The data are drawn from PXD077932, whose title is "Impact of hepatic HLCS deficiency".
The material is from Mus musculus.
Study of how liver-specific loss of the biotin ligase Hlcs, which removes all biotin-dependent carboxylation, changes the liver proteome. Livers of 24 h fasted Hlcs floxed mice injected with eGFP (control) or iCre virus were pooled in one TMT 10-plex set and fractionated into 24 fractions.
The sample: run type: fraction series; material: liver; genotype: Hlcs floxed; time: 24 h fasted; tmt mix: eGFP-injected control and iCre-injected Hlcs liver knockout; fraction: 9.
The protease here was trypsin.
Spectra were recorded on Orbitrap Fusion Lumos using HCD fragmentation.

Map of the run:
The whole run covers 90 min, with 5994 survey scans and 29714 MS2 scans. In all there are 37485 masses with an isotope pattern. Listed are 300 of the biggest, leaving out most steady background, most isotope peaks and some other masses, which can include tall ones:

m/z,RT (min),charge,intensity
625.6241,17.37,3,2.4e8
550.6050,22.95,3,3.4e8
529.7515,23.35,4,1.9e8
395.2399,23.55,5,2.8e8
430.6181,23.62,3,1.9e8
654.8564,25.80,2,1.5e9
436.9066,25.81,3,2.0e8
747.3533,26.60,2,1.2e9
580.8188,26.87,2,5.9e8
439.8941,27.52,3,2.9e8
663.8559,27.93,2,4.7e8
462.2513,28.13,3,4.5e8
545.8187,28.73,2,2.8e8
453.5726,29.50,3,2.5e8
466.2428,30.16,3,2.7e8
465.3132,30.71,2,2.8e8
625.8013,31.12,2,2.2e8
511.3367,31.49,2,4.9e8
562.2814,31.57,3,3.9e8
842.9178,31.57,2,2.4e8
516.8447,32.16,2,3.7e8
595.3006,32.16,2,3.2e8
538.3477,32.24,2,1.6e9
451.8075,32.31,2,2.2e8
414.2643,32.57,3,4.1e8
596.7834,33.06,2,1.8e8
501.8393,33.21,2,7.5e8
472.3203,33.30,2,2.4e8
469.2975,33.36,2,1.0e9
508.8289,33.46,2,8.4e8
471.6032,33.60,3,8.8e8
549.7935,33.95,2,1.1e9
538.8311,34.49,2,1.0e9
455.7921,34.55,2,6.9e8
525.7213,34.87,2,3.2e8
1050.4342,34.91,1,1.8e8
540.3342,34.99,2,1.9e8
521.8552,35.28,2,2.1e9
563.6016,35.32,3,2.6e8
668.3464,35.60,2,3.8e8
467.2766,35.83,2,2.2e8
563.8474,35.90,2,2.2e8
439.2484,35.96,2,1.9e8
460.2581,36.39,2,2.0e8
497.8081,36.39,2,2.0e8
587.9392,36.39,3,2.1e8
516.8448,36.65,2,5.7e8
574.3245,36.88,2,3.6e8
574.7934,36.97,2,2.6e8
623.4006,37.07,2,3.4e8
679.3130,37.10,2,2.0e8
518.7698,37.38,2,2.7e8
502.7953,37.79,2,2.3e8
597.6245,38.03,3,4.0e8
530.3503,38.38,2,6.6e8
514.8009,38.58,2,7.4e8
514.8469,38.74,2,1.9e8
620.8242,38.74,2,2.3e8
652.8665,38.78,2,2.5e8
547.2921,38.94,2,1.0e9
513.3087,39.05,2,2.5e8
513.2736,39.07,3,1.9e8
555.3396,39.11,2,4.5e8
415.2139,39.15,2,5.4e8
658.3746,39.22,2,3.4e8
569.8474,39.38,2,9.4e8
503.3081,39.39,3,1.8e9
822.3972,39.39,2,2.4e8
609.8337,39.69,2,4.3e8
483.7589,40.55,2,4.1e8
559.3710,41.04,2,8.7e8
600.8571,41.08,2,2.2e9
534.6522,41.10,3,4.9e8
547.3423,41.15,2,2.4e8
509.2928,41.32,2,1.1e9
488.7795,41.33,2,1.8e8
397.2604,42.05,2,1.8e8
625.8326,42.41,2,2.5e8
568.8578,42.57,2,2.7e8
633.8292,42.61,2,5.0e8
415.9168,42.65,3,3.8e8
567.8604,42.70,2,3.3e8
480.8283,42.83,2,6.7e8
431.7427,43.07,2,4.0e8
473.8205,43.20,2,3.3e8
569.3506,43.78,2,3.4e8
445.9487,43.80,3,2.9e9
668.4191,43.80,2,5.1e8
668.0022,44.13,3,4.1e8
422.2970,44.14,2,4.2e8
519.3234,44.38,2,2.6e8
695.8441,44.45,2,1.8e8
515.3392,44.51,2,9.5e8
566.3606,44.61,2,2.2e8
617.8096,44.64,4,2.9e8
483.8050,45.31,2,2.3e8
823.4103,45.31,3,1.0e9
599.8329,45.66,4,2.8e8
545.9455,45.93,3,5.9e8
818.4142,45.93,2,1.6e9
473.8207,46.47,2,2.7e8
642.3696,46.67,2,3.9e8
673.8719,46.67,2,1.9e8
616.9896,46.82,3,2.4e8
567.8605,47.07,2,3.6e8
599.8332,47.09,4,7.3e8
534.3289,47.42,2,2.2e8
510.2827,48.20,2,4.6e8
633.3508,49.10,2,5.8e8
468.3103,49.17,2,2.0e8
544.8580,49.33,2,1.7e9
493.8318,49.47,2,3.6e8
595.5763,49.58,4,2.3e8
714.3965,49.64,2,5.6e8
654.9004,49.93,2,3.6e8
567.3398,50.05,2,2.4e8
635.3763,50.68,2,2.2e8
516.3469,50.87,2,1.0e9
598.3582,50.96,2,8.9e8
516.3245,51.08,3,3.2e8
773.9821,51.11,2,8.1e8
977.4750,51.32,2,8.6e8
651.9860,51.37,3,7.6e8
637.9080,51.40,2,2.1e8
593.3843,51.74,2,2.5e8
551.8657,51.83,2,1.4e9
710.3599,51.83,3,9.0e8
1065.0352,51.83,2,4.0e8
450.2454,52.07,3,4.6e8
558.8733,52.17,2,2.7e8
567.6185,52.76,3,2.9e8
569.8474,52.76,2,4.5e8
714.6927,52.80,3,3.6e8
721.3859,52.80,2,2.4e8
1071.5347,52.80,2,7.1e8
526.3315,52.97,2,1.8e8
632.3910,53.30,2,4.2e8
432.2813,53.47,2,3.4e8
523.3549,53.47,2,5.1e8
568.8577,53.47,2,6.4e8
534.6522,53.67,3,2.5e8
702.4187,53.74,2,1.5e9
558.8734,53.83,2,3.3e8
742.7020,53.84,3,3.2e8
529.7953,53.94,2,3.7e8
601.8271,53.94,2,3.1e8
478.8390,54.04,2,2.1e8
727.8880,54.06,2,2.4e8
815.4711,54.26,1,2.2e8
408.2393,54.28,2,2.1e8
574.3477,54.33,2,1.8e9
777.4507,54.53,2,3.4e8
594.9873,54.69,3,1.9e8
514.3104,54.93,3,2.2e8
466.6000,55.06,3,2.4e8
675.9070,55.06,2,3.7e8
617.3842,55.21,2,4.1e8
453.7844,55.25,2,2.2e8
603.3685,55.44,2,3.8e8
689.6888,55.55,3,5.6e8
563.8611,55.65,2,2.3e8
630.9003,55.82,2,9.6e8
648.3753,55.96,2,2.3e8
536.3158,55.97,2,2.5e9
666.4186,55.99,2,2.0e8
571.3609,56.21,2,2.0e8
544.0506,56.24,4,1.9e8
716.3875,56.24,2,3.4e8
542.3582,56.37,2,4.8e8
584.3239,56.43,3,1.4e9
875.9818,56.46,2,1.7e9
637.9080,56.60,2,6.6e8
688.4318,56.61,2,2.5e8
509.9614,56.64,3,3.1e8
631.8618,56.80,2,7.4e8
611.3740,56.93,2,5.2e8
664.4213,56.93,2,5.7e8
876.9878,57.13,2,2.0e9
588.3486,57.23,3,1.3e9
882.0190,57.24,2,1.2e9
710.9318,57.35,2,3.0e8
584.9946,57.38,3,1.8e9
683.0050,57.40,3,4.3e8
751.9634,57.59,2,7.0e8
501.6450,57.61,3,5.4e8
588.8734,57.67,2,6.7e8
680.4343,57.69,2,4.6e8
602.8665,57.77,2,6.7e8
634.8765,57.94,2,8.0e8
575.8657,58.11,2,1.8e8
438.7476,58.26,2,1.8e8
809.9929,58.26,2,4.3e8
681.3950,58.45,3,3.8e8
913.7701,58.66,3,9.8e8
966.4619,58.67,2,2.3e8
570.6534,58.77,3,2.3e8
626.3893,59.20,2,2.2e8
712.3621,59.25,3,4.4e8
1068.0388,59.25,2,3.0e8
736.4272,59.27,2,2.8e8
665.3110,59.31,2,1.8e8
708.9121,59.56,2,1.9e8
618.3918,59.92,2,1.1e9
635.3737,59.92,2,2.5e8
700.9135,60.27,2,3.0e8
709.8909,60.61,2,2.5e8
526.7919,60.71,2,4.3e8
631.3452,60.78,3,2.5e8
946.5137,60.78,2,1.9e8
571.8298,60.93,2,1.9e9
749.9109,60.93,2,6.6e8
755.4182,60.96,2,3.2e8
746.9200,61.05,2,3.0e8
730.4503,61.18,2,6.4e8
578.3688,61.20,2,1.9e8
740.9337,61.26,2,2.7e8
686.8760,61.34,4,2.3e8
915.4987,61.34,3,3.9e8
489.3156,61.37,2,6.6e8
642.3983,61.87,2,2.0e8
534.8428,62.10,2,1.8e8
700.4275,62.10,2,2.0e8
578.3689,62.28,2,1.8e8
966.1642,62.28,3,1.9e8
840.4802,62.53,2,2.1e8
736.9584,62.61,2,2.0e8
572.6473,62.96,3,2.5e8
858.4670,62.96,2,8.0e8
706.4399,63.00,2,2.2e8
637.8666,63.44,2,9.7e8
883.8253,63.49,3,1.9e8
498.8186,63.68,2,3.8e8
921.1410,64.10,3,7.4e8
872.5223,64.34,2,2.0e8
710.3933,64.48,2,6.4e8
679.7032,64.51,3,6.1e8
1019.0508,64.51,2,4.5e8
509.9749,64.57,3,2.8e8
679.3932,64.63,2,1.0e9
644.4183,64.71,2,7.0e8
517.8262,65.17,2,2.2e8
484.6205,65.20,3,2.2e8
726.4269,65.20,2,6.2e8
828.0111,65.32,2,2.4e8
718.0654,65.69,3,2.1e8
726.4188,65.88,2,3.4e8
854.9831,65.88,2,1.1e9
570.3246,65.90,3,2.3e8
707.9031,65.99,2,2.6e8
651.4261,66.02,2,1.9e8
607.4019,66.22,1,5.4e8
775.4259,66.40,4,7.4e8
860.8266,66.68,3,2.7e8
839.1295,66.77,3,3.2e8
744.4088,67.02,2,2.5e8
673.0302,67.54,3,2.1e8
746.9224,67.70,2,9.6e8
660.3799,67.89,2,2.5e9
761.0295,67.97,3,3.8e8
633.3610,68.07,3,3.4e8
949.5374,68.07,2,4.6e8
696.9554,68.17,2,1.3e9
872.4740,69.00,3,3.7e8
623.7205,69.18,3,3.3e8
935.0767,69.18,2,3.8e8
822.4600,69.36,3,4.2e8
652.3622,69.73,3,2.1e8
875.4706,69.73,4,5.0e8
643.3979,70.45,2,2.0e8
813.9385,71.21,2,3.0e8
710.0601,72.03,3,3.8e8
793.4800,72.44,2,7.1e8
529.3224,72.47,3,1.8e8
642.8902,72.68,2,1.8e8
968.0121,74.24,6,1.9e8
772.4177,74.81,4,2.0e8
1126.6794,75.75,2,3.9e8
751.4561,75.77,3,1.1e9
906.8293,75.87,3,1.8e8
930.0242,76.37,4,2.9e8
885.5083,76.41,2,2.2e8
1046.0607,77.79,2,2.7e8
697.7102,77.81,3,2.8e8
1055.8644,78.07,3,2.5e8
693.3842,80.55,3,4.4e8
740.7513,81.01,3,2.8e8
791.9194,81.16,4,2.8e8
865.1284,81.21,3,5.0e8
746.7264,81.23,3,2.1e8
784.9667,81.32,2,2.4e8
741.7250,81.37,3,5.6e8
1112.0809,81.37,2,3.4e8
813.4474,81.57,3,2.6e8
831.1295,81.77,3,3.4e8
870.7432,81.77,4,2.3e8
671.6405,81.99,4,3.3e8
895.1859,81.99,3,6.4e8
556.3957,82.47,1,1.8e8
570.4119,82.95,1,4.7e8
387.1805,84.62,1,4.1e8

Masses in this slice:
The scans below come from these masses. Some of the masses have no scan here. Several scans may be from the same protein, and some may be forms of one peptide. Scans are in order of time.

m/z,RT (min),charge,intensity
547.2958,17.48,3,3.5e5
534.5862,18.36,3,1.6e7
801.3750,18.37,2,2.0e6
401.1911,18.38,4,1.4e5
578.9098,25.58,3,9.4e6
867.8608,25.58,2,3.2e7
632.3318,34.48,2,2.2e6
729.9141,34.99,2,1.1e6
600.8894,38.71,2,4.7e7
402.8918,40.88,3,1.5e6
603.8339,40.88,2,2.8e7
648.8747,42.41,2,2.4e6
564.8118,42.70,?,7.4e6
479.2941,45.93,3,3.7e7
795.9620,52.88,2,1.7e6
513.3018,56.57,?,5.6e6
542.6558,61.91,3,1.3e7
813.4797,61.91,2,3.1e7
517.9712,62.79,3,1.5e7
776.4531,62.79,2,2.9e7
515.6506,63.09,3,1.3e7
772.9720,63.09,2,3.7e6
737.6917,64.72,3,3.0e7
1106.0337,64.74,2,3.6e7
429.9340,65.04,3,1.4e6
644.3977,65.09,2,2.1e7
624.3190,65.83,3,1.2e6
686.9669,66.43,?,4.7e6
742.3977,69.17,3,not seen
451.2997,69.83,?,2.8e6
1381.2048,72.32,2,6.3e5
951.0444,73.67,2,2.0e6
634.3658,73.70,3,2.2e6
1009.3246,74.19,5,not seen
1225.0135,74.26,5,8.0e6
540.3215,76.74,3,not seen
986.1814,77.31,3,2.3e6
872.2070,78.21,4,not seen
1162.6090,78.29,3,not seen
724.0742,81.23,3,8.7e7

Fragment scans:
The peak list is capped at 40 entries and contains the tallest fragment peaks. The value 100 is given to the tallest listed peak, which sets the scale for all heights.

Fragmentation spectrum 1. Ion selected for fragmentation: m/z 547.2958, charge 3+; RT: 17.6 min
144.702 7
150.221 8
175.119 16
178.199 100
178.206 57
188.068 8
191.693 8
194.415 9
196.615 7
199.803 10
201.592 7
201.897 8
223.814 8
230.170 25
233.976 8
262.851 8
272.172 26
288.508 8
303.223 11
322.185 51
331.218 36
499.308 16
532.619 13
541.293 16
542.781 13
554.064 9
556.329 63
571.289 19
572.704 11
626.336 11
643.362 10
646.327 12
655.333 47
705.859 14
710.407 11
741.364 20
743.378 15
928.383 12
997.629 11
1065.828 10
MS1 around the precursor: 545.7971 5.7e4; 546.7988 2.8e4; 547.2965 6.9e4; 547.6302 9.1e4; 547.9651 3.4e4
Assignment: (+229.16)-TPAGPGTADSQRPR
How sure: 98%
Assignments: y1 (175.119), intact tag (230.170), y2 (272.172), a1 (303.223), y5²⁺ (322.185), b1 (331.218), b3 (499.308), precursor-H2O³⁺ (541.293), y10²⁺ (542.781), b4 (556.329), y11²⁺ (571.289), y5-NH3 (626.336), y5 (643.362), y13-H2O²⁺ (646.327), y13²⁺ (655.333), b6 (710.407), y6-NH3 (741.364)

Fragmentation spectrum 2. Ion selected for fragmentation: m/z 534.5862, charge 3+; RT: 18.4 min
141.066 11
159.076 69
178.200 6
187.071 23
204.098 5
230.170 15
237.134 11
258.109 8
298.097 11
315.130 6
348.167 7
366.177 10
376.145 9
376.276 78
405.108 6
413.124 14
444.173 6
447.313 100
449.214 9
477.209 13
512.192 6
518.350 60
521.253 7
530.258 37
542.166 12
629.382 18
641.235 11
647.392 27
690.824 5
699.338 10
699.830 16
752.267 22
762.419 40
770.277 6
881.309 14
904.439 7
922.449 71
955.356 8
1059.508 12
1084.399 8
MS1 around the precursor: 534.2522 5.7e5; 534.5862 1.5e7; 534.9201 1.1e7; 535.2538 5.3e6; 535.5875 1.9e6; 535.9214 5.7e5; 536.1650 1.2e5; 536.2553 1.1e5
Assignment: DAQEVHC(+57.02)DEAAK(+229.16)
How sure: 99%
Assignments: a2 (159.076), b2 (187.071), intact tag (230.170), VH internal (237.134), QE internal (258.109), HC(+57.02) internal (298.097), b3 (315.130), EVH-H2O internal (348.167), EVH internal (366.177), y1 (376.276), C(+57.02)DE internal (405.108), HC(+57.02)D internal (413.124), b4 (444.173), y2 (447.313), VHC(+57.02)D internal (512.192), y3 (518.350), y7-H2O²⁺ (521.253), y7²⁺ (530.258), HC(+57.02)DE internal (542.166), y4-H2O (629.382), y4 (647.392), y10-H2O²⁺ (699.338), y10-NH3²⁺ (699.830), y5 (762.419), y6-H2O (904.439), y6 (922.449), b8 (955.356), y7 (1059.508), b9 (1084.399)

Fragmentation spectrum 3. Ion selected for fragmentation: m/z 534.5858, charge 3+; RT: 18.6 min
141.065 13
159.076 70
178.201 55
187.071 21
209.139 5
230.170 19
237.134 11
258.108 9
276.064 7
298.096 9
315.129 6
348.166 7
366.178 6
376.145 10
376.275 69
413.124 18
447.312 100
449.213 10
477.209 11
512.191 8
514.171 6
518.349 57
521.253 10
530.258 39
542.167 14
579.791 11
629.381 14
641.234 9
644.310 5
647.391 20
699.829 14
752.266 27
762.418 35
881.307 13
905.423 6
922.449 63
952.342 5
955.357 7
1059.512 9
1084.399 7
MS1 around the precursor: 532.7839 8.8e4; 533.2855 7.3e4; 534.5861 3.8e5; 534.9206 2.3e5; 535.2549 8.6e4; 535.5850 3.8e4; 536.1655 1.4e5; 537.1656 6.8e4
Same precursor as scan 2 and at about the same time. The peaks in common include that scan's y1, y2, y3, y4, y5, y6, y7 and y7²⁺.
Assignment: DAQEVHC(+57.02)DEAAK(+229.16)
How sure: 99%
Assignments: a2 (159.076), b2 (187.071), VH-CO internal (209.139), intact tag (230.170), VH internal (237.134), QE internal (258.108), C(+57.02)D internal (276.064), HC(+57.02) internal (298.096), b3 (315.129), EVH-H2O internal (348.166), EVH internal (366.178), y1 (376.275), HC(+57.02)D internal (413.124), y2 (447.312), VHC(+57.02)D internal (512.191), y3 (518.349), y7-H2O²⁺ (521.253), y7²⁺ (530.258), HC(+57.02)DE internal (542.167), y8²⁺ (579.791), y4-H2O (629.381), y9²⁺ (644.310), y4 (647.391), y10-NH3²⁺ (699.829), y5 (762.418), y6-NH3 (905.423), y6 (922.449), b8 (955.357), y7 (1059.512), b9 (1084.399)

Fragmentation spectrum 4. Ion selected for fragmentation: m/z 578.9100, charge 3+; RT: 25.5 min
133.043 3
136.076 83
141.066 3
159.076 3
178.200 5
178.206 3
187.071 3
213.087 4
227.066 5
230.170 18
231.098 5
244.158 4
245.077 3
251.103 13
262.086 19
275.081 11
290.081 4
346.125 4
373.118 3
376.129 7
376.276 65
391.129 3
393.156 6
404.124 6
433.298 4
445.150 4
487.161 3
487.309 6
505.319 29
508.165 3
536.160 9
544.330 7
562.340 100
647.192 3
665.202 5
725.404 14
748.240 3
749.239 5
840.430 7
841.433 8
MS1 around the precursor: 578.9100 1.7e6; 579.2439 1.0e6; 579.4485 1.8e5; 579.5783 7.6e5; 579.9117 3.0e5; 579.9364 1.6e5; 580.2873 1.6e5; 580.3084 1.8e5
Assignment: TC(+57.02)NC(+57.02)ETEDYGEK(+229.16)
How sure: 99%
Assignments: C(cam) immonium (133.043), Y immonium (136.076), GE-CO internal (159.076), GE internal (187.071), ET-H2O internal (213.087), ED-H2O internal (227.066), intact tag (230.170), ET internal (231.098), y2-H2O²⁺ (244.158), ED internal (245.077), b2 (262.086), C(+57.02)N internal (275.081), C(+57.02)E internal (290.081), TED internal (346.125), C(+57.02)ET-H2O internal (373.118), b3 (376.129), y1 (376.276), C(+57.02)ET internal (391.129), NC(+57.02)E internal (404.124), y2-H2O (487.309), y2 (505.319), a4 (508.165), b4 (536.160), y3-H2O (544.330), y3 (562.340), b5-H2O (647.192), b5 (665.202), y4 (725.404), b6-H2O (748.240), y5 (840.430)

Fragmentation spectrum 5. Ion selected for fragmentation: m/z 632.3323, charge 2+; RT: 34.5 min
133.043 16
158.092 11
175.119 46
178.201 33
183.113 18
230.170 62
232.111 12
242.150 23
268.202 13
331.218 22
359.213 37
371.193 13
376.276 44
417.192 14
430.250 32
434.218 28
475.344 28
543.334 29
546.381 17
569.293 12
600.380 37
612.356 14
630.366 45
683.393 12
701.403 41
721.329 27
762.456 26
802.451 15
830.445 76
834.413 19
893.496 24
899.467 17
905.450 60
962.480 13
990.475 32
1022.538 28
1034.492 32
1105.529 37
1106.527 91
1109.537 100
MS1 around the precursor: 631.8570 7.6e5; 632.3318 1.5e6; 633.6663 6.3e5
Assignment: (+229.16)-EALSAEC(+57.02)VR
How sure: 99%
Assignments: C(cam) immonium (133.043), y1-NH3 (158.092), y1 (175.119), intact tag (230.170), a1 (331.218), b1 (359.213), y3-NH3 (417.192), b2 (430.250), y3 (434.218), b3 (543.334), b4-H2O (612.356), b4 (630.366), b5-H2O (683.393), b5 (701.403), y6 (721.329), a6 (802.451), b6 (830.445), y7 (834.413), y8 (905.450), a7 (962.480), b7 (990.475)

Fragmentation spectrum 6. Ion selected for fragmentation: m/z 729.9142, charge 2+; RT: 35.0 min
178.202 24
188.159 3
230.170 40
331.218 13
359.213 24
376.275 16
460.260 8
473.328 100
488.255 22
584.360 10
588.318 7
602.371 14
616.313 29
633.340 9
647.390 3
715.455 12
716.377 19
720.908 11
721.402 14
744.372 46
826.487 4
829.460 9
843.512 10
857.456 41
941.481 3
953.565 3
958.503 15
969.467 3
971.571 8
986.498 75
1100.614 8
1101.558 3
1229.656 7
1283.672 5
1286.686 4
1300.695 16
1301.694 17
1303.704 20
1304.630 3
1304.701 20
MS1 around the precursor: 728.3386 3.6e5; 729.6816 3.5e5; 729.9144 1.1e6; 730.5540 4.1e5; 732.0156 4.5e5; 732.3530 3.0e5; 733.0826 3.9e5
Assignment: (+229.16)-EEQQLEPK(+229.16)
How sure: 99%
Assignments: intact tag (230.170), a1 (331.218), b1 (359.213), y1 (376.275), a2 (460.260), y2 (473.328), b2 (488.255), y3-H2O (584.360), a3 (588.318), y3 (602.371), b3 (616.313), y4 (715.455), a4 (716.377), precursor-H2O²⁺ (720.908), precursor-NH3²⁺ (721.402), b4 (744.372), y5-NH3 (826.487), a5 (829.460), y5 (843.512), b5 (857.456), y6-H2O (953.565), a6 (958.503), b6-NH3 (969.467), y6 (971.571), b6 (986.498), y7 (1100.614)

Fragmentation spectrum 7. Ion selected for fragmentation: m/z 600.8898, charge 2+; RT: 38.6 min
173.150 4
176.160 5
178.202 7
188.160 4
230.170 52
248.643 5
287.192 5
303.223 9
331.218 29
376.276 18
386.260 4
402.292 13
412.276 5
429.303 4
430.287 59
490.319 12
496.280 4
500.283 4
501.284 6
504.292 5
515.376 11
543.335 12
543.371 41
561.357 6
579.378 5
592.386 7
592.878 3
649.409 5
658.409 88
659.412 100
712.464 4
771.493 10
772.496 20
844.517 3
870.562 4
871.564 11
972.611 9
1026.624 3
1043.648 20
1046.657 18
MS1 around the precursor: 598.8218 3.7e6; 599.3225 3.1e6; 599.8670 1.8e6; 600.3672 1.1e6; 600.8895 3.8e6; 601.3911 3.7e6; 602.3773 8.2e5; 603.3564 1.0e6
Assignment: (+229.16)-TVIPANK(+229.16)
How sure: 99%
Assignments: intact tag (230.170), a1 (303.223), b1 (331.218), y1 (376.276), a2 (402.292), b2-H2O (412.276), b2 (430.287), y2 (490.319), a3 (515.376), b3 (543.371), y3 (561.357), y4 (658.409), y5 (771.493), y6 (870.562)

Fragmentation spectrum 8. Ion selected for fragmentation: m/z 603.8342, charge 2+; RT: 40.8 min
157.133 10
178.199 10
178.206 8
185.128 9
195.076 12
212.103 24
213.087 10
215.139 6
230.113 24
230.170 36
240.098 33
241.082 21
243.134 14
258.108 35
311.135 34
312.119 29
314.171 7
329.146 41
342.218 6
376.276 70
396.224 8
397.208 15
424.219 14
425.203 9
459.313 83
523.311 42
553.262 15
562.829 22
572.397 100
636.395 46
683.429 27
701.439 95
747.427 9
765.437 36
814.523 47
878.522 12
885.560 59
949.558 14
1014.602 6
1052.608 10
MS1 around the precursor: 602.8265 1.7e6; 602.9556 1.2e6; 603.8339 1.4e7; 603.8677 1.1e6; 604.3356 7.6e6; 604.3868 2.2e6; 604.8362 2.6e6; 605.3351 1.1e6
Assignment: QEALELM(+15.99)K(+229.16)
How sure: 99%
Assignments: AL-CO internal (157.133), AL internal (185.128), LE-CO internal (215.139), a2 (230.113), intact tag (230.170), b2-H2O (240.098), b2-NH3 (241.082), LE internal (243.134), b2 (258.108), b3-H2O (311.135), b3-NH3 (312.119), EAL internal (314.171), b3 (329.146), y1 (376.276), b4-H2O (424.219), b4-NH3 (425.203), y2-CH4SO (459.313), y2 (523.311), b5-H2O (553.262), y3-CH4SO (572.397), y3 (636.395), y4-CH4SO (701.439), y4-H2O (747.427), y4 (765.437), y5-CH4SO (814.523), y5 (878.522), y6-CH4SO (885.560), y6 (949.558), y7-CH4SO (1014.602)

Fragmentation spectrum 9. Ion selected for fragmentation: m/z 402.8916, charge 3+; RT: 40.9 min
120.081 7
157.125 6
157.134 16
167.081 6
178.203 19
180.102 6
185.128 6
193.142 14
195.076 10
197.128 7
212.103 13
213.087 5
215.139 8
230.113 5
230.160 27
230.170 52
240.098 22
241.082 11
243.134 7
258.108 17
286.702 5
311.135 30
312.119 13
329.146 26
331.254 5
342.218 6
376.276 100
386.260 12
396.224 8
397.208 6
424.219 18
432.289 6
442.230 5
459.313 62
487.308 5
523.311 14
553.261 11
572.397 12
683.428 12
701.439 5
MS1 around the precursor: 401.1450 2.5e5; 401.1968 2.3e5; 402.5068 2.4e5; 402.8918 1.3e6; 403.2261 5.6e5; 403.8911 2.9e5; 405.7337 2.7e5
Same neutral mass as scan 8, in a different charge state and at about the same time. Recurring here: that scan's b2, b3, y1 and y2.
Assignment: QEALELM(+15.99)K(+229.16)
How sure: 99%
Assignments: AL-CO internal (157.134), AL internal (185.128), LE-CO internal (215.139), a2 (230.113), intact tag (230.170), b2-H2O (240.098), b2-NH3 (241.082), LE internal (243.134), b2 (258.108), b3-H2O (311.135), b3-NH3 (312.119), b3 (329.146), y1 (376.276), b4-H2O (424.219), b4 (442.230), y2-CH4SO (459.313), y2 (523.311), b5-H2O (553.261), y3-CH4SO (572.397), y4-CH4SO (701.439)

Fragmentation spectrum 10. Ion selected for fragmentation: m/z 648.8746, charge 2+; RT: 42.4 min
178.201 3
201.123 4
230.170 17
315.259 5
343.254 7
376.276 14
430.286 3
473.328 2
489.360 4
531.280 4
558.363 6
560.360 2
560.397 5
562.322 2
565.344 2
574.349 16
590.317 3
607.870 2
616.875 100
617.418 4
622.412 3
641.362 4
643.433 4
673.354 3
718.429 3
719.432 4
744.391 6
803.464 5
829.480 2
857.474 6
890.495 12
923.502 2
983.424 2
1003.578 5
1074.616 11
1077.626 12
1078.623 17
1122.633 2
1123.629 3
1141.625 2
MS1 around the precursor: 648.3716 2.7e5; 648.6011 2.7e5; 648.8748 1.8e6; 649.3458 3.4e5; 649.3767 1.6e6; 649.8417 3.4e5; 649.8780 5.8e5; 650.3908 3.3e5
Assignment: (+229.16)-LSC(+57.02)M(+15.99)AIK(+229.16)
How sure: 85%
Assignments: intact tag (230.170), a1 (315.259), b1 (343.254), y1 (376.276), b2 (430.286), y2 (489.360), y3 (560.397), a3 (562.322), b3 (590.317), precursor-CH4SO²⁺ (616.875), y4-CH4SO (643.433), b4-CH4SO (673.354), b5-CH4SO (744.391), y5-CH4SO (803.464), b6-CH4SO (857.474), y6-CH4SO (890.495)

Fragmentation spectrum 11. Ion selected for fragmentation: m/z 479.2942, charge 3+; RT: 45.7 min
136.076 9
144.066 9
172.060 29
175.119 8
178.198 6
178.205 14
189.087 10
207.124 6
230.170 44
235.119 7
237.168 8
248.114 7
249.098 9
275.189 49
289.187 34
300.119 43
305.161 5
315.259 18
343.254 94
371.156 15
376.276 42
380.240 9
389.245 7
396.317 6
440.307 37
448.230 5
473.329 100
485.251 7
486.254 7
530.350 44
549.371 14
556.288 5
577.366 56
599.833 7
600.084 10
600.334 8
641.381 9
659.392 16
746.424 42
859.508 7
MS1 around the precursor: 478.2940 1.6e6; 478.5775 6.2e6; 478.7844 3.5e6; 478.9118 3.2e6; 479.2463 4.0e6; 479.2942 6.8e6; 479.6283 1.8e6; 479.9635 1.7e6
Assignment: (+229.16)-IPHLSEGPK(+229.16)
How sure: 99%
Assignments: PH-CO internal (207.124), intact tag (230.170), PH internal (235.119), y2²⁺ (237.168), b3²⁺ (289.187), a1 (315.259), b1 (343.254), SEGP internal (371.156), y1 (376.276), b5-H2O²⁺ (380.240), b5²⁺ (389.245), b2 (440.307), y2 (473.329), y3 (530.350), a3 (549.371), b3 (577.366), y4-H2O (641.381), y4 (659.392), y5 (746.424), y6 (859.508)

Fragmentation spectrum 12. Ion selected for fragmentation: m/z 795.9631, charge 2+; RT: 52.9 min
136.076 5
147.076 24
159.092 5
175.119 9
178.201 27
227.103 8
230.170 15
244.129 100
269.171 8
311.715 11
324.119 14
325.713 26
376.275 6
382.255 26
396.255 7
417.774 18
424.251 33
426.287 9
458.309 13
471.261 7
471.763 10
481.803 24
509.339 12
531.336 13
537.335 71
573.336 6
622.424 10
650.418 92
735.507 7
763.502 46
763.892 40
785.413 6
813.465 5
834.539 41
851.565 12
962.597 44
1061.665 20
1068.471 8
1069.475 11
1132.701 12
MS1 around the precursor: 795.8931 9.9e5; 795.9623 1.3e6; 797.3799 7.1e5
Assignment: (+229.16)-GHLIIAQVATNPQ
How sure: 99%
Assignments: y1 (147.076), y2-NH3 (227.103), intact tag (230.170), y2 (244.129), a2 (396.255), b6²⁺ (417.774), b2 (424.251), b7²⁺ (481.803), a3 (509.339), b8²⁺ (531.336), b3 (537.335), a4 (622.424), b4 (650.418), a5 (735.507), b5 (763.502), b6 (834.539), b7 (962.597), b8 (1061.665), b9 (1132.701)

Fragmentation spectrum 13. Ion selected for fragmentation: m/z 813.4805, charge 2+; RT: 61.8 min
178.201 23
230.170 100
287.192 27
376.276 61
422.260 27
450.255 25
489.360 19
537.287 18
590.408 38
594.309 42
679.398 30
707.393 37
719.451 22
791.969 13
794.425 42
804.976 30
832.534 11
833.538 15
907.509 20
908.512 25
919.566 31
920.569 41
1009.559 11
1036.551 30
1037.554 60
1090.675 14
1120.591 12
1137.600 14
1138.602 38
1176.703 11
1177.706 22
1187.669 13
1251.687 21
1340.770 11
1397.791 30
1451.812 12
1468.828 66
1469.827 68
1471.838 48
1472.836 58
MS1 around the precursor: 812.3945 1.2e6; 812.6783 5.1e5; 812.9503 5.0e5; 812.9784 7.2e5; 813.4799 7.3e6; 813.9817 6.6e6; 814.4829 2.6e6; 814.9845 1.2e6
Assignment: (+229.16)-GYSGISLETLK(+229.16)
How sure: 99%
Assignments: intact tag (230.170), b1 (287.192), y1 (376.276), a2 (422.260), b2 (450.255), y2 (489.360), b3 (537.287), y3 (590.408), b4 (594.309), a5 (679.398), b5 (707.393), y4 (719.451), b6 (794.425), y5 (832.534), b7 (907.509), y6 (919.566), b8 (1036.551), b9 (1137.600), y9 (1176.703)

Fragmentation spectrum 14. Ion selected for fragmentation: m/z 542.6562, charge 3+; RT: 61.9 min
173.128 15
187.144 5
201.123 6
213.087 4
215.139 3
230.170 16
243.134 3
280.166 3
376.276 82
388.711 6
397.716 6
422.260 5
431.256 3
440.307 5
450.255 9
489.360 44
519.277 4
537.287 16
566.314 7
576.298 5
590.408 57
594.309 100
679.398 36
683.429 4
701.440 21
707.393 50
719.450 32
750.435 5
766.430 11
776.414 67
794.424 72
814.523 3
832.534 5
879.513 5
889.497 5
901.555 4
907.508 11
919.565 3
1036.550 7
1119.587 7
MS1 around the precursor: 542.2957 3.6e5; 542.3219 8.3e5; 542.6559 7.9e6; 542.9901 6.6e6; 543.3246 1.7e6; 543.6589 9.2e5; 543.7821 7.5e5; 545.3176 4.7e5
Same neutral mass as scan 13, in a different charge state and at about the same time. Recurring here: that scan's b7, b8, y1, y2, y3, y4, y5 and y6.
Assignment: (+229.16)-GYSGISLETLK(+229.16)
How sure: 99%
Assignments: IS-CO internal (173.128), TL-CO internal (187.144), IS internal (201.123), TL internal (215.139), intact tag (230.170), LE internal (243.134), y1 (376.276), a2 (422.260), b2 (450.255), y2 (489.360), b3-H2O (519.277), b3 (537.287), a4 (566.314), b4-H2O (576.298), y3 (590.408), b4 (594.309), a5 (679.398), y4-H2O (701.440), b5 (707.393), y4 (719.450), a6 (766.430), b6-H2O (776.414), b6 (794.424), y5-H2O (814.523), y5 (832.534), a7 (879.513), b7-H2O (889.497), y6-H2O (901.555), b7 (907.508), y6 (919.565), b8 (1036.550), b9-H2O (1119.587)

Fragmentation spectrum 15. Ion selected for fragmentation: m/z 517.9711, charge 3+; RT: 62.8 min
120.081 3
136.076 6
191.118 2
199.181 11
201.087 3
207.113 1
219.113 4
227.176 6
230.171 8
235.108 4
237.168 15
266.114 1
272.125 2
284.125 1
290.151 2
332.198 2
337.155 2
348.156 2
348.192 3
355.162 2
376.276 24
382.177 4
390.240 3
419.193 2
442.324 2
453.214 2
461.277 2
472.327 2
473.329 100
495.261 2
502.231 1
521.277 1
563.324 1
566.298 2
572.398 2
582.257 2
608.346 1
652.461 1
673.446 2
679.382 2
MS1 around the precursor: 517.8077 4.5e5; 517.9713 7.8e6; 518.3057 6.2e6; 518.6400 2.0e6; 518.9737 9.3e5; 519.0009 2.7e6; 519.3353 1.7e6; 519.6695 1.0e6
Assignment: LLYAFAEATVPK(+229.16)
How sure: 99%
Assignments: F immonium (120.081), Y immonium (136.076), AF-CO internal (191.118), a2 (199.181), AE internal (201.087), YA-CO internal (207.113), AF internal (219.113), b2 (227.176), intact tag (230.171), YA internal (235.108), y2²⁺ (237.168), AEA internal (272.125), AFA internal (290.151), FAE internal (348.156), LYA internal (348.192), y1 (376.276), YAF internal (382.177), b3 (390.240), AFAE internal (419.193), YAFA internal (453.214), b4 (461.277), y2 (473.329), LYAF internal (495.261), y3 (572.398), b5 (608.346), y4 (673.446), b6 (679.382)

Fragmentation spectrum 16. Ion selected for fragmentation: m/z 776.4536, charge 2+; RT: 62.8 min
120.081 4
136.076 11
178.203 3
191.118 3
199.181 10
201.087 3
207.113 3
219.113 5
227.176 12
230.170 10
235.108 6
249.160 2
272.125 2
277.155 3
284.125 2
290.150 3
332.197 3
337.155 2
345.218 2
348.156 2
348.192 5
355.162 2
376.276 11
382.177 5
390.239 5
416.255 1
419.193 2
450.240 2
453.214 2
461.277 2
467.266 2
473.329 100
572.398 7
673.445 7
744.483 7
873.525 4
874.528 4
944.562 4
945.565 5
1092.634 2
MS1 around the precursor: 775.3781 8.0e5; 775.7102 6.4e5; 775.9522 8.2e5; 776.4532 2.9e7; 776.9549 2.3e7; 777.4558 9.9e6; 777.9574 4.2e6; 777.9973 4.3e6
The same neutral mass as scan 15, in a different charge state and at about the same time. The peaks in common include scan 15's b2, b3, b4, y1, y2, y3 and y4.
Assignment: LLYAFAEATVPK(+229.16)
How sure: 99%
Assignments: F immonium (120.081), Y immonium (136.076), AF-CO internal (191.118), a2 (199.181), AE internal (201.087), YA-CO internal (207.113), AF internal (219.113), b2 (227.176), intact tag (230.170), YA internal (235.108), LY-CO internal (249.160), AEA internal (272.125), LY internal (277.155), AFA internal (290.150), FAE internal (348.156), LYA internal (348.192), y1 (376.276), YAF internal (382.177), b3 (390.239), AFAE internal (419.193), YAFA internal (453.214), b4 (461.277), y2 (473.329), y3 (572.398), y4 (673.445), y5 (744.483), y6 (873.525), y6+i (874.528), y7 (944.562)

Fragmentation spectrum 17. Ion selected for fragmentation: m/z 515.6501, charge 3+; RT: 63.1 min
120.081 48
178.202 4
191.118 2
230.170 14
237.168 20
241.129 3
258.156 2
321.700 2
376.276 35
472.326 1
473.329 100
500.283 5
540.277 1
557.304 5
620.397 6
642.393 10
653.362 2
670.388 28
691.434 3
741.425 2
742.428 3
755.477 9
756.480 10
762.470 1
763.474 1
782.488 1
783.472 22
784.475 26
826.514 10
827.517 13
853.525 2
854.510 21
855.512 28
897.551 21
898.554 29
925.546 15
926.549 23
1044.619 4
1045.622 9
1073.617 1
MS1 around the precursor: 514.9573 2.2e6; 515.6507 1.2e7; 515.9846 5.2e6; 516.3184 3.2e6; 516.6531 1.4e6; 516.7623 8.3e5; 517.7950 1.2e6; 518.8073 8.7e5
Assignment: TRIEGLLAAFPK(+229.16)
How sure: 99%
Assignments: F immonium (120.081), intact tag (230.170), y2²⁺ (237.168), b2-NH3 (241.129), b2 (258.156), y1 (376.276), y2 (473.329), b4 (500.283), b5-NH3 (540.277), b5 (557.304), y3 (620.397), a6 (642.393), b6-NH3 (653.362), b6 (670.388), y4 (691.434), a7 (755.477), y5 (762.470), b7 (783.472), a8 (826.514), b8 (854.510), a9 (897.551), b9 (925.546)

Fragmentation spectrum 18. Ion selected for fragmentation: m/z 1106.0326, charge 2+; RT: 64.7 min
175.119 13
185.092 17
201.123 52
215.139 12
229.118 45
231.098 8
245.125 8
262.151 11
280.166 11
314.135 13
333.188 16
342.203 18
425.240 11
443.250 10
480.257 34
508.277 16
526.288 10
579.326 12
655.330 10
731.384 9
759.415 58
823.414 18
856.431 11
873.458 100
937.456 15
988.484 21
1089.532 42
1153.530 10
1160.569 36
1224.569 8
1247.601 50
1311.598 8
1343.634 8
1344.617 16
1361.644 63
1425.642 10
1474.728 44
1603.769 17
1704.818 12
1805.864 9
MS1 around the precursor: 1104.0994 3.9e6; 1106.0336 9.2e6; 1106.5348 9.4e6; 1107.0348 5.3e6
Assignment: DIITTELNSATDNPM(+15.99)VFASR
How sure: 95%
Assignments: y1 (175.119), a2 (201.123), b2 (229.118), y2-NH3 (245.125), y2 (262.151), y3 (333.188), b3 (342.203), b4-H2O (425.240), b4 (443.250), y4 (480.257), b5-H2O (526.288), y5 (579.326), b6-H2O (655.330), y7-CH4SO (759.415), y7 (823.414), y8-CH4SO (873.458), y8 (937.456), y9-CH4SO (988.484), y10-CH4SO (1089.532), y10 (1153.530), y11-CH4SO (1160.569), y11 (1224.569), y12-CH4SO (1247.601), y12 (1311.598), y13-CH4SO (1361.644), y13 (1425.642), y14-CH4SO (1474.728), y15-CH4SO (1603.769), y16-CH4SO (1704.818), y17-CH4SO (1805.864)

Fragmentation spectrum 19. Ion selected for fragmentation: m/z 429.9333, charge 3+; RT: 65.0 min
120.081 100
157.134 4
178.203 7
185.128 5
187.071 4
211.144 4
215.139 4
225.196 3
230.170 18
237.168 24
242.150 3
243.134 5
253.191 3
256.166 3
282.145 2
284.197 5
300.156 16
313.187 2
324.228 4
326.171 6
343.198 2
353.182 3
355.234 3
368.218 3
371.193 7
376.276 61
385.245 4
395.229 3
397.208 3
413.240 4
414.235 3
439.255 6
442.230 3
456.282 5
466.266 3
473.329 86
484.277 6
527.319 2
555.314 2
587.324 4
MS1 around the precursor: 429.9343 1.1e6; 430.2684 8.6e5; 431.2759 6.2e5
Against scan 17, this peptide measures about 257.15 Da lighter. Shared peaks include that scan's y1, y2 and y2²⁺. Shifted by that mass: scan 17's b4 to 243.134 (b2 here), b5 to 300.156 (b3 here), b6 to 413.240 (b4 here).
Assignment: IEGLLAAFPK(+229.16)
How sure: 95%
Assignments: F immonium (120.081), LA-CO internal (157.134), LA internal (185.128), EG internal (187.071), a2 (215.139), intact tag (230.170), y2²⁺ (237.168), b2 (243.134), LAA internal (256.166), b3-H2O (282.145), GLL internal (284.197), b3 (300.156), GLLA internal (355.234), y1 (376.276), a4 (385.245), b4-H2O (395.229), b4 (413.240), y2 (473.329)

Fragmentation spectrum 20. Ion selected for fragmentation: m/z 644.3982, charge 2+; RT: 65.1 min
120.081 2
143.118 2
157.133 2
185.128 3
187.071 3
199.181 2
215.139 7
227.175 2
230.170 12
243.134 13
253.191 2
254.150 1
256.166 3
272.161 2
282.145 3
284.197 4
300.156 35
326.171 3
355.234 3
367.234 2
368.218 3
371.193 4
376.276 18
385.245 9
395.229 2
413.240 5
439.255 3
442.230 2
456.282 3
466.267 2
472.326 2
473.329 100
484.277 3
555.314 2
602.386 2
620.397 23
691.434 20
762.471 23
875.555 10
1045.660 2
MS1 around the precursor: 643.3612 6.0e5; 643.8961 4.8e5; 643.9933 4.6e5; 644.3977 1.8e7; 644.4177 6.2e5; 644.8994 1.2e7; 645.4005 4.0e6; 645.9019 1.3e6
The same neutral mass as scan 19, in a different charge state and at about the same time. The peaks in common include scan 19's b2, b3, b4, y1 and y2.
Assignment: IEGLLAAFPK(+229.16)
How sure: 99%
Assignments: F immonium (120.081), LA-CO internal (157.133), LA internal (185.128), EG internal (187.071), LL-CO internal (199.181), a2 (215.139), LL internal (227.175), intact tag (230.170), b2 (243.134), LAA internal (256.166), a3 (272.161), b3-H2O (282.145), GLL internal (284.197), b3 (300.156), GLLA internal (355.234), y1 (376.276), a4 (385.245), b4-H2O (395.229), b4 (413.240), y2 (473.329), y3-H2O (602.386), y3 (620.397), y4 (691.434), y5 (762.471), y6 (875.555), y8 (1045.660)

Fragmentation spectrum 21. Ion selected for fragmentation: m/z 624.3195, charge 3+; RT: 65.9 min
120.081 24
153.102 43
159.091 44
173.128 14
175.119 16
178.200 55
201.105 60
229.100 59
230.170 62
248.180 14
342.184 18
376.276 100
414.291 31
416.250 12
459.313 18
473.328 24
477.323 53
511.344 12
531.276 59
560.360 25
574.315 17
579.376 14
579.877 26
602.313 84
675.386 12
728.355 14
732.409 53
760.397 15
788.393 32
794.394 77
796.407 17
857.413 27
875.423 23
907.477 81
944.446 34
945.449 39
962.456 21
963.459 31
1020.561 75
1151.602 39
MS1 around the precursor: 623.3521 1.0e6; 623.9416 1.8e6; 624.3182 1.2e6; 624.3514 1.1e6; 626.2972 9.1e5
Assignment: (+229.16)-WDAWSSLGDM(+15.99)TK(+229.16)
How sure: 99%
Assignments: W immonium (159.091), intact tag (230.170), y1 (376.276), b1 (416.250), y2-H2O (459.313), y2 (477.323), b2 (531.276), y3-CH4SO (560.360), a3 (574.315), b3 (602.313), y4-CH4SO (675.386), y11²⁺ (728.355), y5-CH4SO (732.409), a4 (760.397), b4 (788.393), y5 (796.407), b5-H2O (857.413), b5 (875.423), b6-H2O (944.446), b6-H2O+i (945.449), b6 (962.456)

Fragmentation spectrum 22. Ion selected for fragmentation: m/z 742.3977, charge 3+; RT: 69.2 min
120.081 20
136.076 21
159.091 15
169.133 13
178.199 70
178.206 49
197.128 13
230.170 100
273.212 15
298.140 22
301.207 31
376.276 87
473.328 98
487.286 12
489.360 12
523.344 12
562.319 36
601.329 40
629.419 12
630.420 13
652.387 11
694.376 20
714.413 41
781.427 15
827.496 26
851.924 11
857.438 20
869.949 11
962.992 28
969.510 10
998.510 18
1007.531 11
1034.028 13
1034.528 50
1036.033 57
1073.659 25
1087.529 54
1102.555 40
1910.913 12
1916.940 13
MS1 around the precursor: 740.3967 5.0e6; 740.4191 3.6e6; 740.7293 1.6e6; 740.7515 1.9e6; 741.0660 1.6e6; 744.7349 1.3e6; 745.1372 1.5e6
Assignment: (+229.16)-AWNLIC(+57.02)DVSREEFK(+229.16)
How sure: 99%
Assignments: F immonium (120.081), W immonium (159.091), intact tag (230.170), a1 (273.212), b1 (301.207), y1 (376.276), b2 (487.286), y2 (523.344), y7²⁺ (562.319), b3 (601.329), y3 (652.387), b4 (714.413), y4 (781.427), b5 (827.496), b12²⁺ (851.924), y12²⁺ (869.949), y13²⁺ (962.992), b6-H2O (969.510), y6-NH3 (1007.531), b7 (1102.555)

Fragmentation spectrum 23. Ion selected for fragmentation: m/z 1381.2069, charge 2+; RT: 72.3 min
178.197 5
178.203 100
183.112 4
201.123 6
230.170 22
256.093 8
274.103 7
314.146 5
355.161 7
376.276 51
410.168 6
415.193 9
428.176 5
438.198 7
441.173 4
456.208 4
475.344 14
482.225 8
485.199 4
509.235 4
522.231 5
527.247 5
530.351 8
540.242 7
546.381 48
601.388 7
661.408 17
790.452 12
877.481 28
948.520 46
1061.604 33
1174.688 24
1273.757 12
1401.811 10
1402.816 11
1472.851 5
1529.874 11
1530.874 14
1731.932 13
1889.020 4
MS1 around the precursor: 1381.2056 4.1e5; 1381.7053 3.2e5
Assignment: no reliable match

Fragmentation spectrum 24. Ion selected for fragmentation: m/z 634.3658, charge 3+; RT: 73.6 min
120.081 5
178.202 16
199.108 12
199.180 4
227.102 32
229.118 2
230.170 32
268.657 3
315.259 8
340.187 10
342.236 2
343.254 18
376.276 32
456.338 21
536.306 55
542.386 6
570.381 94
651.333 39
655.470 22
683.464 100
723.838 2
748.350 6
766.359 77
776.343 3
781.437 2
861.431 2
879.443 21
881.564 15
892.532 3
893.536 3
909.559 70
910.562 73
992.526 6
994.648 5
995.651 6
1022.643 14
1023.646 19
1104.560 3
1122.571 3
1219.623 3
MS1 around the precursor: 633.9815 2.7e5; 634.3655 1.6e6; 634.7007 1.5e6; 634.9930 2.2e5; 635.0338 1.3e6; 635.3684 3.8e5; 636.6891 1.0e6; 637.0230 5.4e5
Assignment: (+229.16)-ILNLPELIDDC(+57.02)K(+229.16)
How sure: 99%
Assignments: PE-CO internal (199.108), PE internal (227.102), ID internal (229.118), intact tag (230.170), y2²⁺ (268.657), a1 (315.259), LPE internal (340.187), b1 (343.254), y1 (376.276), b2 (456.338), y2 (536.306), a3 (542.386), b3 (570.381), y3 (651.333), a4 (655.470), b4 (683.464), y4-H2O (748.350), y4 (766.359), y5-H2O (861.431), y5 (879.443), a6 (881.564), b6-NH3 (892.532), b6-NH3+i (893.536), b6 (909.559), b6+i (910.562), y6 (992.526), a7 (994.648), a7+i (995.651), b7 (1022.643)

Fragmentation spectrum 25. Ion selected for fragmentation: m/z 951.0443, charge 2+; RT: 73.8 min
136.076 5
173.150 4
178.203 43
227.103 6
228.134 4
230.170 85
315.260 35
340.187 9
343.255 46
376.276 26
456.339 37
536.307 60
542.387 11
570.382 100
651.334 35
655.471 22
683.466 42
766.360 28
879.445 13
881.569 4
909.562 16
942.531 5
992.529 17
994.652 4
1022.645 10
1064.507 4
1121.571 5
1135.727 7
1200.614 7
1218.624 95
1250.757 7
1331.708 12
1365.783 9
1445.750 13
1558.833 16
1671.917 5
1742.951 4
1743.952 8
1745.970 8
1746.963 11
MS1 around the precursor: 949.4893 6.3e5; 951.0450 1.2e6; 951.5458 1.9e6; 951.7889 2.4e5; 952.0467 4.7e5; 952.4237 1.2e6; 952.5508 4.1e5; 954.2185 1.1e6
The same neutral mass as scan 24, in a different charge state and at about the same time. The peaks in common include scan 24's b6, b7, y1, y2, y3, y4, y5 and y6.
Assignment: (+229.16)-ILNLPELIDDC(+57.02)K(+229.16)
How sure: 99%
Assignments: PE internal (227.103), LN internal (228.134), intact tag (230.170), a1 (315.260), LPE internal (340.187), b1 (343.255), y1 (376.276), b2 (456.339), y2 (536.307), a3 (542.387), b3 (570.382), y3 (651.334), a4 (655.471), b4 (683.466), y4 (766.360), y5 (879.445), a6 (881.569), b6 (909.562), precursor-NH3²⁺ (942.531), y6 (992.529), a7 (994.652), b7 (1022.645), y7 (1121.571), b8 (1135.727), y8-H2O (1200.614), y8 (1218.624), b9 (1250.757), y9 (1331.708), b10 (1365.783), y10 (1445.750), y11 (1558.833)

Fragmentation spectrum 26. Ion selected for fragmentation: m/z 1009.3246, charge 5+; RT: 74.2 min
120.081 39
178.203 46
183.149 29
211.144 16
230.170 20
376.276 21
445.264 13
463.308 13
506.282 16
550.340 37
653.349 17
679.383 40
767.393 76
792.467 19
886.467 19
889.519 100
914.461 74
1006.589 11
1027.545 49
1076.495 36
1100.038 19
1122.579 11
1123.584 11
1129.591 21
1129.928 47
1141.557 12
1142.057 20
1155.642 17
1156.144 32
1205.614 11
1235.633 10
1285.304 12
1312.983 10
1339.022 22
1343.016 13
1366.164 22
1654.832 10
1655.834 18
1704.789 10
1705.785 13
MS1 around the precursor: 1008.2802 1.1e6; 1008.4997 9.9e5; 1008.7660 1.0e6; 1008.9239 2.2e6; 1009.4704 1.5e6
Assignment: (+229.16)-EFFNFLPLSSQDPAPIREC(+57.02)HDPSDRLVPELDTVVPLESSK(+229.16) as its M+3 isotope
How sure: 85%
Assignments: F immonium (120.081), LP-CO internal (183.149), LP internal (211.144), intact tag (230.170), y1 (376.276), y6²⁺ (445.264), y2 (463.308), b2 (506.282), y3 (550.340), b3 (653.349), y4 (679.383), b4 (767.393), y5 (792.467), a5 (886.467), y6 (889.519), b5 (914.461), b6 (1027.545), y19²⁺ (1155.642), y19²⁺+i (1156.144), b12 (1654.832), b12+i (1655.834)

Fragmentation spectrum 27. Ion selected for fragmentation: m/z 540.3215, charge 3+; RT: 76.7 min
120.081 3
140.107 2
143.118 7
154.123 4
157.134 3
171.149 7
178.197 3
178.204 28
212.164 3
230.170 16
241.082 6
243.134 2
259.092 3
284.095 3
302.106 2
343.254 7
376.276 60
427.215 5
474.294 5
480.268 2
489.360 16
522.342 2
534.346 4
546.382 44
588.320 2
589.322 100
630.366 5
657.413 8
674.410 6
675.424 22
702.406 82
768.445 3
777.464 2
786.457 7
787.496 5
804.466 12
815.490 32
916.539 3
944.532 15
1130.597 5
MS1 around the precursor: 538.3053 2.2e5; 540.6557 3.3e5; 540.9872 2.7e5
Assignment: (+229.16)-LMDLLEEGLK(+229.16)
How sure: 99%
Assignments: intact tag (230.170), EE-H2O internal (241.082), LE internal (243.134), EE internal (259.092), b1 (343.254), y1 (376.276), b2 (474.294), y2 (489.360), y3 (546.382), b3 (589.322), y4-H2O (657.413), a4 (674.410), y4 (675.424), b4 (702.406), y5-H2O (786.457), a5 (787.496), y5 (804.466), b5 (815.490), a6 (916.539), b6 (944.532), b8 (1130.597)

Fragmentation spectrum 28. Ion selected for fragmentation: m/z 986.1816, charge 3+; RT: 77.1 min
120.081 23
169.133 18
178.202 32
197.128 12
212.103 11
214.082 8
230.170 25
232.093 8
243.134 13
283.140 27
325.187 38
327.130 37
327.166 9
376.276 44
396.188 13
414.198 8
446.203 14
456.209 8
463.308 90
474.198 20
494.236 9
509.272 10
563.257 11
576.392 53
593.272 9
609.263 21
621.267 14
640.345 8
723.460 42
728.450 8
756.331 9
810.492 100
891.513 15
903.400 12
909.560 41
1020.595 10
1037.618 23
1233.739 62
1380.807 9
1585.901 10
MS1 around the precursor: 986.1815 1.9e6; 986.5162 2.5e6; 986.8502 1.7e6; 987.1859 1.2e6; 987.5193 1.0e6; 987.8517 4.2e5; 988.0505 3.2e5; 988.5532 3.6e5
Assignment: SGSLEFSIPGQPNDFFPVQVSFISK(+229.16)
How sure: 90%
Assignments: F immonium (120.081), PV-CO internal (169.133), PV internal (197.128), PN internal (212.103), b3-H2O (214.082), intact tag (230.170), b3 (232.093), LE internal (243.134), PGQ internal (283.140), PVQ internal (325.187), PND internal (327.130), b4-H2O (327.166), y1 (376.276), b5-H2O (456.209), y2 (463.308), PNDF internal (474.198), PGQPN internal (494.236), y3 (576.392), PGQPND internal (609.263), PNDFF internal (621.267), y4 (723.460), y5 (810.492), y6 (909.560), y7-NH3 (1020.595), y7 (1037.618), y9 (1233.739), y10 (1380.807)

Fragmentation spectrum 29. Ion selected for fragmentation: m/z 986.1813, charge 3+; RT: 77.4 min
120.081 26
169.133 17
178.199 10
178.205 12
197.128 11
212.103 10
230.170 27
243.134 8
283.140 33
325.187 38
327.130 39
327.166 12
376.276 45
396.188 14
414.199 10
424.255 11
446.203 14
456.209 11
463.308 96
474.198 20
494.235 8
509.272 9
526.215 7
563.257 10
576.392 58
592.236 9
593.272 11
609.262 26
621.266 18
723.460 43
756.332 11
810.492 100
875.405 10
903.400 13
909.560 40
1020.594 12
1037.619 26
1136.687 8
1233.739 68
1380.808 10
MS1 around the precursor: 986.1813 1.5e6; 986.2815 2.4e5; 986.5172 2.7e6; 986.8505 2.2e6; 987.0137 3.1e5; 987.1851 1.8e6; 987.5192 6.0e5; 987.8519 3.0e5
Same precursor as scan 28 and at about the same time. Shared peaks include that scan's y2, y3, y4, y5, y6, y7, y9 and y10.
Assignment: SGSLEFSIPGQPNDFFPVQVSFISK(+229.16)
How sure: 90%
Assignments: F immonium (120.081), PV-CO internal (169.133), PV internal (197.128), PN internal (212.103), intact tag (230.170), LE internal (243.134), PGQ internal (283.140), PVQ internal (325.187), PND internal (327.130), b4-H2O (327.166), y1 (376.276), PVQV internal (424.255), b5-H2O (456.209), y2 (463.308), PNDF internal (474.198), PGQPN internal (494.235), y3 (576.392), PGQPND internal (609.262), PNDFF internal (621.266), y4 (723.460), y5 (810.492), y6 (909.560), y7-NH3 (1020.594), y7 (1037.619), y8 (1136.687), y9 (1233.739), y10 (1380.808)

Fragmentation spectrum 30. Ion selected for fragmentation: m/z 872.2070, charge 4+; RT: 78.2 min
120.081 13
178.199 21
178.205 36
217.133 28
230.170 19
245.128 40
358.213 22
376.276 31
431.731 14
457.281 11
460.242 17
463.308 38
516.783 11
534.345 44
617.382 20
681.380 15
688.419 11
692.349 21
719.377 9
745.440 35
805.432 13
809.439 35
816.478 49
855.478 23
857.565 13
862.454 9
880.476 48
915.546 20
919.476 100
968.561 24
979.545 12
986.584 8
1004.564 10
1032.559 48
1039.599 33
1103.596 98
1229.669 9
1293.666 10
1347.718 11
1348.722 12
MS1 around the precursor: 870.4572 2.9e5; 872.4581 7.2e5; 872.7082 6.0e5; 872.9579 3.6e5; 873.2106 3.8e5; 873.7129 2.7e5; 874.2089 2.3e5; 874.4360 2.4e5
Assignment: (+229.16)-VSM(+15.99)ELGGLAPFIVFDSANVDQAVAGAM(+15.99)ASK(+229.16)
How sure: 99%
Assignments: F immonium (120.081), PF-CO internal (217.133), intact tag (230.170), PF internal (245.128), PFI internal (358.213), y1 (376.276), PFIV internal (457.281), y2 (463.308), y3 (534.345), y4-CH4SO (617.382), y4 (681.380), y5-CH4SO (688.419), b4 (692.349), PFIVFD internal (719.377), y6-CH4SO (745.440), b5 (805.432), y6 (809.439), y7-CH4SO (816.478), b7-CH4SO (855.478), b6 (862.454), y7 (880.476), y8-CH4SO (915.546), b7 (919.476), b8-CH4SO (968.561), y8 (979.545), y9-CH4SO (986.584), a8 (1004.564), b8 (1032.559), b9-CH4SO (1039.599), b9 (1103.596), y11-CH4SO (1229.669), y11 (1293.666), b11 (1347.718), b11+i (1348.722)

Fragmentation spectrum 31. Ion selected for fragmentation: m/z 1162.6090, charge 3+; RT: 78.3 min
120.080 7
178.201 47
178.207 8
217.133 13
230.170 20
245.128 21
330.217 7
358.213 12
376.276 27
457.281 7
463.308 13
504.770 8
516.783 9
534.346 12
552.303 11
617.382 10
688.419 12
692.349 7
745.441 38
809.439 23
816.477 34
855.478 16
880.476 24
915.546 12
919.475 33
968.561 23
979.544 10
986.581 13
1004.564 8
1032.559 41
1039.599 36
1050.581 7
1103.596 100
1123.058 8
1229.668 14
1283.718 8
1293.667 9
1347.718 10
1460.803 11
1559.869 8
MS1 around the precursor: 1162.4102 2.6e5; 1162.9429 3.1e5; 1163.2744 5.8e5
Same neutral mass as scan 30, in a different charge state and at about the same time. Recurring here: that scan's b11, y1, y2, y3, y6, y7, y8 and y11.
Assignment: (+229.16)-VSM(+15.99)ELGGLAPFIVFDSANVDQAVAGAM(+15.99)ASK(+229.16)
How sure: 99%
Assignments: F immonium (120.080), PF-CO internal (217.133), intact tag (230.170), PF internal (245.128), PFI internal (358.213), y1 (376.276), PFIV internal (457.281), y2 (463.308), y3 (534.346), y4-CH4SO (617.382), y5-CH4SO (688.419), b4 (692.349), y6-CH4SO (745.441), y6 (809.439), y7-CH4SO (816.477), b7-CH4SO (855.478), y7 (880.476), y8-CH4SO (915.546), b7 (919.475), b8-CH4SO (968.561), y8 (979.544), y9-CH4SO (986.581), a8 (1004.564), b8 (1032.559), b9-CH4SO (1039.599), y9 (1050.581), b9 (1103.596), y11-CH4SO (1229.668), b11-CH4SO (1283.718), y11 (1293.667), b11 (1347.718), b12 (1460.803), b13 (1559.869)

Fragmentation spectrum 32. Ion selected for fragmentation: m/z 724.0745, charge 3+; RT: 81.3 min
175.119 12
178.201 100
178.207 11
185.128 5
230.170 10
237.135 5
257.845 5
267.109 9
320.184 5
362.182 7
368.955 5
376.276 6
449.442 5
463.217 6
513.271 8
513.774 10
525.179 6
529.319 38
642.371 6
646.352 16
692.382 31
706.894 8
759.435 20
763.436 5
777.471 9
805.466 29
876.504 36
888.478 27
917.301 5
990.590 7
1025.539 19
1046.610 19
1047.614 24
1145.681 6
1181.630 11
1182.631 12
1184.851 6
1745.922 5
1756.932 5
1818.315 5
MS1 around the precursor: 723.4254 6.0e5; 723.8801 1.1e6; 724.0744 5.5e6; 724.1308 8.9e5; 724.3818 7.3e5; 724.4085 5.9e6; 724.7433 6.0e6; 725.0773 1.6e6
Assignment: (+229.16)-ALDYLAIGVHELAAISER
How sure: 99%
Assignments: y1 (175.119), LA internal (185.128), intact tag (230.170), VH internal (237.135), HE internal (267.109), DYLA internal (463.217), y9²⁺ (513.271), b3 (529.319), y6 (646.352), b4 (692.382), y7 (759.435), a5 (777.471), b5 (805.466), b6 (876.504), y8 (888.478), y9 (1025.539), b8 (1046.610), b8+i (1047.614), b9 (1145.681), y11 (1181.630), y11+i (1182.631), y16 (1756.932)

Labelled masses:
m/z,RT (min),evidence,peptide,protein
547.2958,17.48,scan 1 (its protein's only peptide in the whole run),(+229.16)-TPAGPGTADSQRPR,Tanc1 (rests on one peptide)
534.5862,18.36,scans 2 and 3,DAQEVHC(+57.02)DEAAK(+229.16),Btd
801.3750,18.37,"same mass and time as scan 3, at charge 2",DAQEVHC(+57.02)DEAAK(+229.16),Btd
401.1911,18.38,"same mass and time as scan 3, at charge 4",DAQEVHC(+57.02)DEAAK(+229.16),Btd
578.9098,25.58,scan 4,TC(+57.02)NC(+57.02)ETEDYGEK(+229.16),Hnrnpu
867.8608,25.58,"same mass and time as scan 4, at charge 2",TC(+57.02)NC(+57.02)ETEDYGEK(+229.16),Hnrnpu
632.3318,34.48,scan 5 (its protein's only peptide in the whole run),(+229.16)-EALSAEC(+57.02)VR,Yars2 (rests on one peptide)
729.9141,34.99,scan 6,(+229.16)-EEQQLEPK(+229.16),Smap1
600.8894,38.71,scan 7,(+229.16)-TVIPANK(+229.16),Hal
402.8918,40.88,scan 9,QEALELM(+15.99)K(+229.16),Btd
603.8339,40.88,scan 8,QEALELM(+15.99)K(+229.16),Btd
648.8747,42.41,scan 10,(+229.16)-LSC(+57.02)M(+15.99)AIK(+229.16),Btd
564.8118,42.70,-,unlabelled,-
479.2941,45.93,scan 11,(+229.16)-IPHLSEGPK(+229.16),Acbd5
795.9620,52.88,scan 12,(+229.16)-GHLIIAQVATNPQ,Btd
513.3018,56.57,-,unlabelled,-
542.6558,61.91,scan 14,(+229.16)-GYSGISLETLK(+229.16),Hal
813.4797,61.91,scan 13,(+229.16)-GYSGISLETLK(+229.16),Hal
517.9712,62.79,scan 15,LLYAFAEATVPK(+229.16),Pccb
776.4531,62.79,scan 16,LLYAFAEATVPK(+229.16),Pccb
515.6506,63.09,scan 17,TRIEGLLAAFPK(+229.16),Arcn1
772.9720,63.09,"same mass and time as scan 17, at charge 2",TRIEGLLAAFPK(+229.16),Arcn1
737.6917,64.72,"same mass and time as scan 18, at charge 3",DIITTELNSATDNPM(+15.99)VFASR,Hal
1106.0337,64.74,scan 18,DIITTELNSATDNPM(+15.99)VFASR,Hal
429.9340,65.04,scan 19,IEGLLAAFPK(+229.16),Arcn1
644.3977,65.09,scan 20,IEGLLAAFPK(+229.16),Arcn1
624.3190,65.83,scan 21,(+229.16)-WDAWSSLGDM(+15.99)TK(+229.16),Acbd5
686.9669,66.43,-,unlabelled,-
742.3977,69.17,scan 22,(+229.16)-AWNLIC(+57.02)DVSREEFK(+229.16),Rars1
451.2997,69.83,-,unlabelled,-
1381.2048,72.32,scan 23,unlabelled,-
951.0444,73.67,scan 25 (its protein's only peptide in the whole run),(+229.16)-ILNLPELIDDC(+57.02)K(+229.16),Sugct (rests on one peptide)
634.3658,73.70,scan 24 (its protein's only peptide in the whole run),(+229.16)-ILNLPELIDDC(+57.02)K(+229.16),Sugct (rests on one peptide)
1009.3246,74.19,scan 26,(+229.16)-EFFNFLPLSSQDPAPIREC(+57.02)HDPSDRLVPELDTVVPLESSK(+229.16) as its M+3 isotope,Pccb
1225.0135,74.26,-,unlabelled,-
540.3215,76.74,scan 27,(+229.16)-LMDLLEEGLK(+229.16),Rars1
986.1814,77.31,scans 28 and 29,SGSLEFSIPGQPNDFFPVQVSFISK(+229.16),Arcn1
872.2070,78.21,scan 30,(+229.16)-VSM(+15.99)ELGGLAPFIVFDSANVDQAVAGAM(+15.99)ASK(+229.16),Aldh5a1
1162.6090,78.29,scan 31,(+229.16)-VSM(+15.99)ELGGLAPFIVFDSANVDQAVAGAM(+15.99)ASK(+229.16),Aldh5a1
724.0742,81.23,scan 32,(+229.16)-ALDYLAIGVHELAAISER,Hal

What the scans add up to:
- Scans 2, 3, 8, 9, 10 and 12: 4 peptides of Biotinidase (Btd, Q8CIF4). These scans cover residues 57-64, 135-141, 307-319 and 351-362 of its 520 residues.
- Scans 7, 13, 14, 18 and 32: 4 peptides of Histidine ammonia-lyase (Hal, P35492). These scans cover residues 176-182, 221-231, 416-435 and 452-469 of its 657 residues.
- Scans 11 and 21: 2 peptides of Acyl-CoA-binding domain-containing protein 5 (Acbd5, Q5XG73). These scans cover residues 102-113 and 391-399 of its 508 residues.
- Scans 15, 16 and 26: 2 peptides of Propionyl-CoA carboxylase beta chain, mitochondrial (Pccb, Q99MN9). These scans cover residues 275-314 and 417-428 of its 541 residues.
- Scans 17, 19, 20, 28 and 29: 3 peptides of Coatomer subunit delta (Arcn1, Q5XJY5). These scans cover residues 27-38 and 451-475 of its 511 residues.
- Scans 22 and 27: 2 peptides of Arginine--tRNA ligase, cytoplasmic (Rars1, Q9D0I9). These scans cover residues 307-320 and 462-471 of its 660 residues.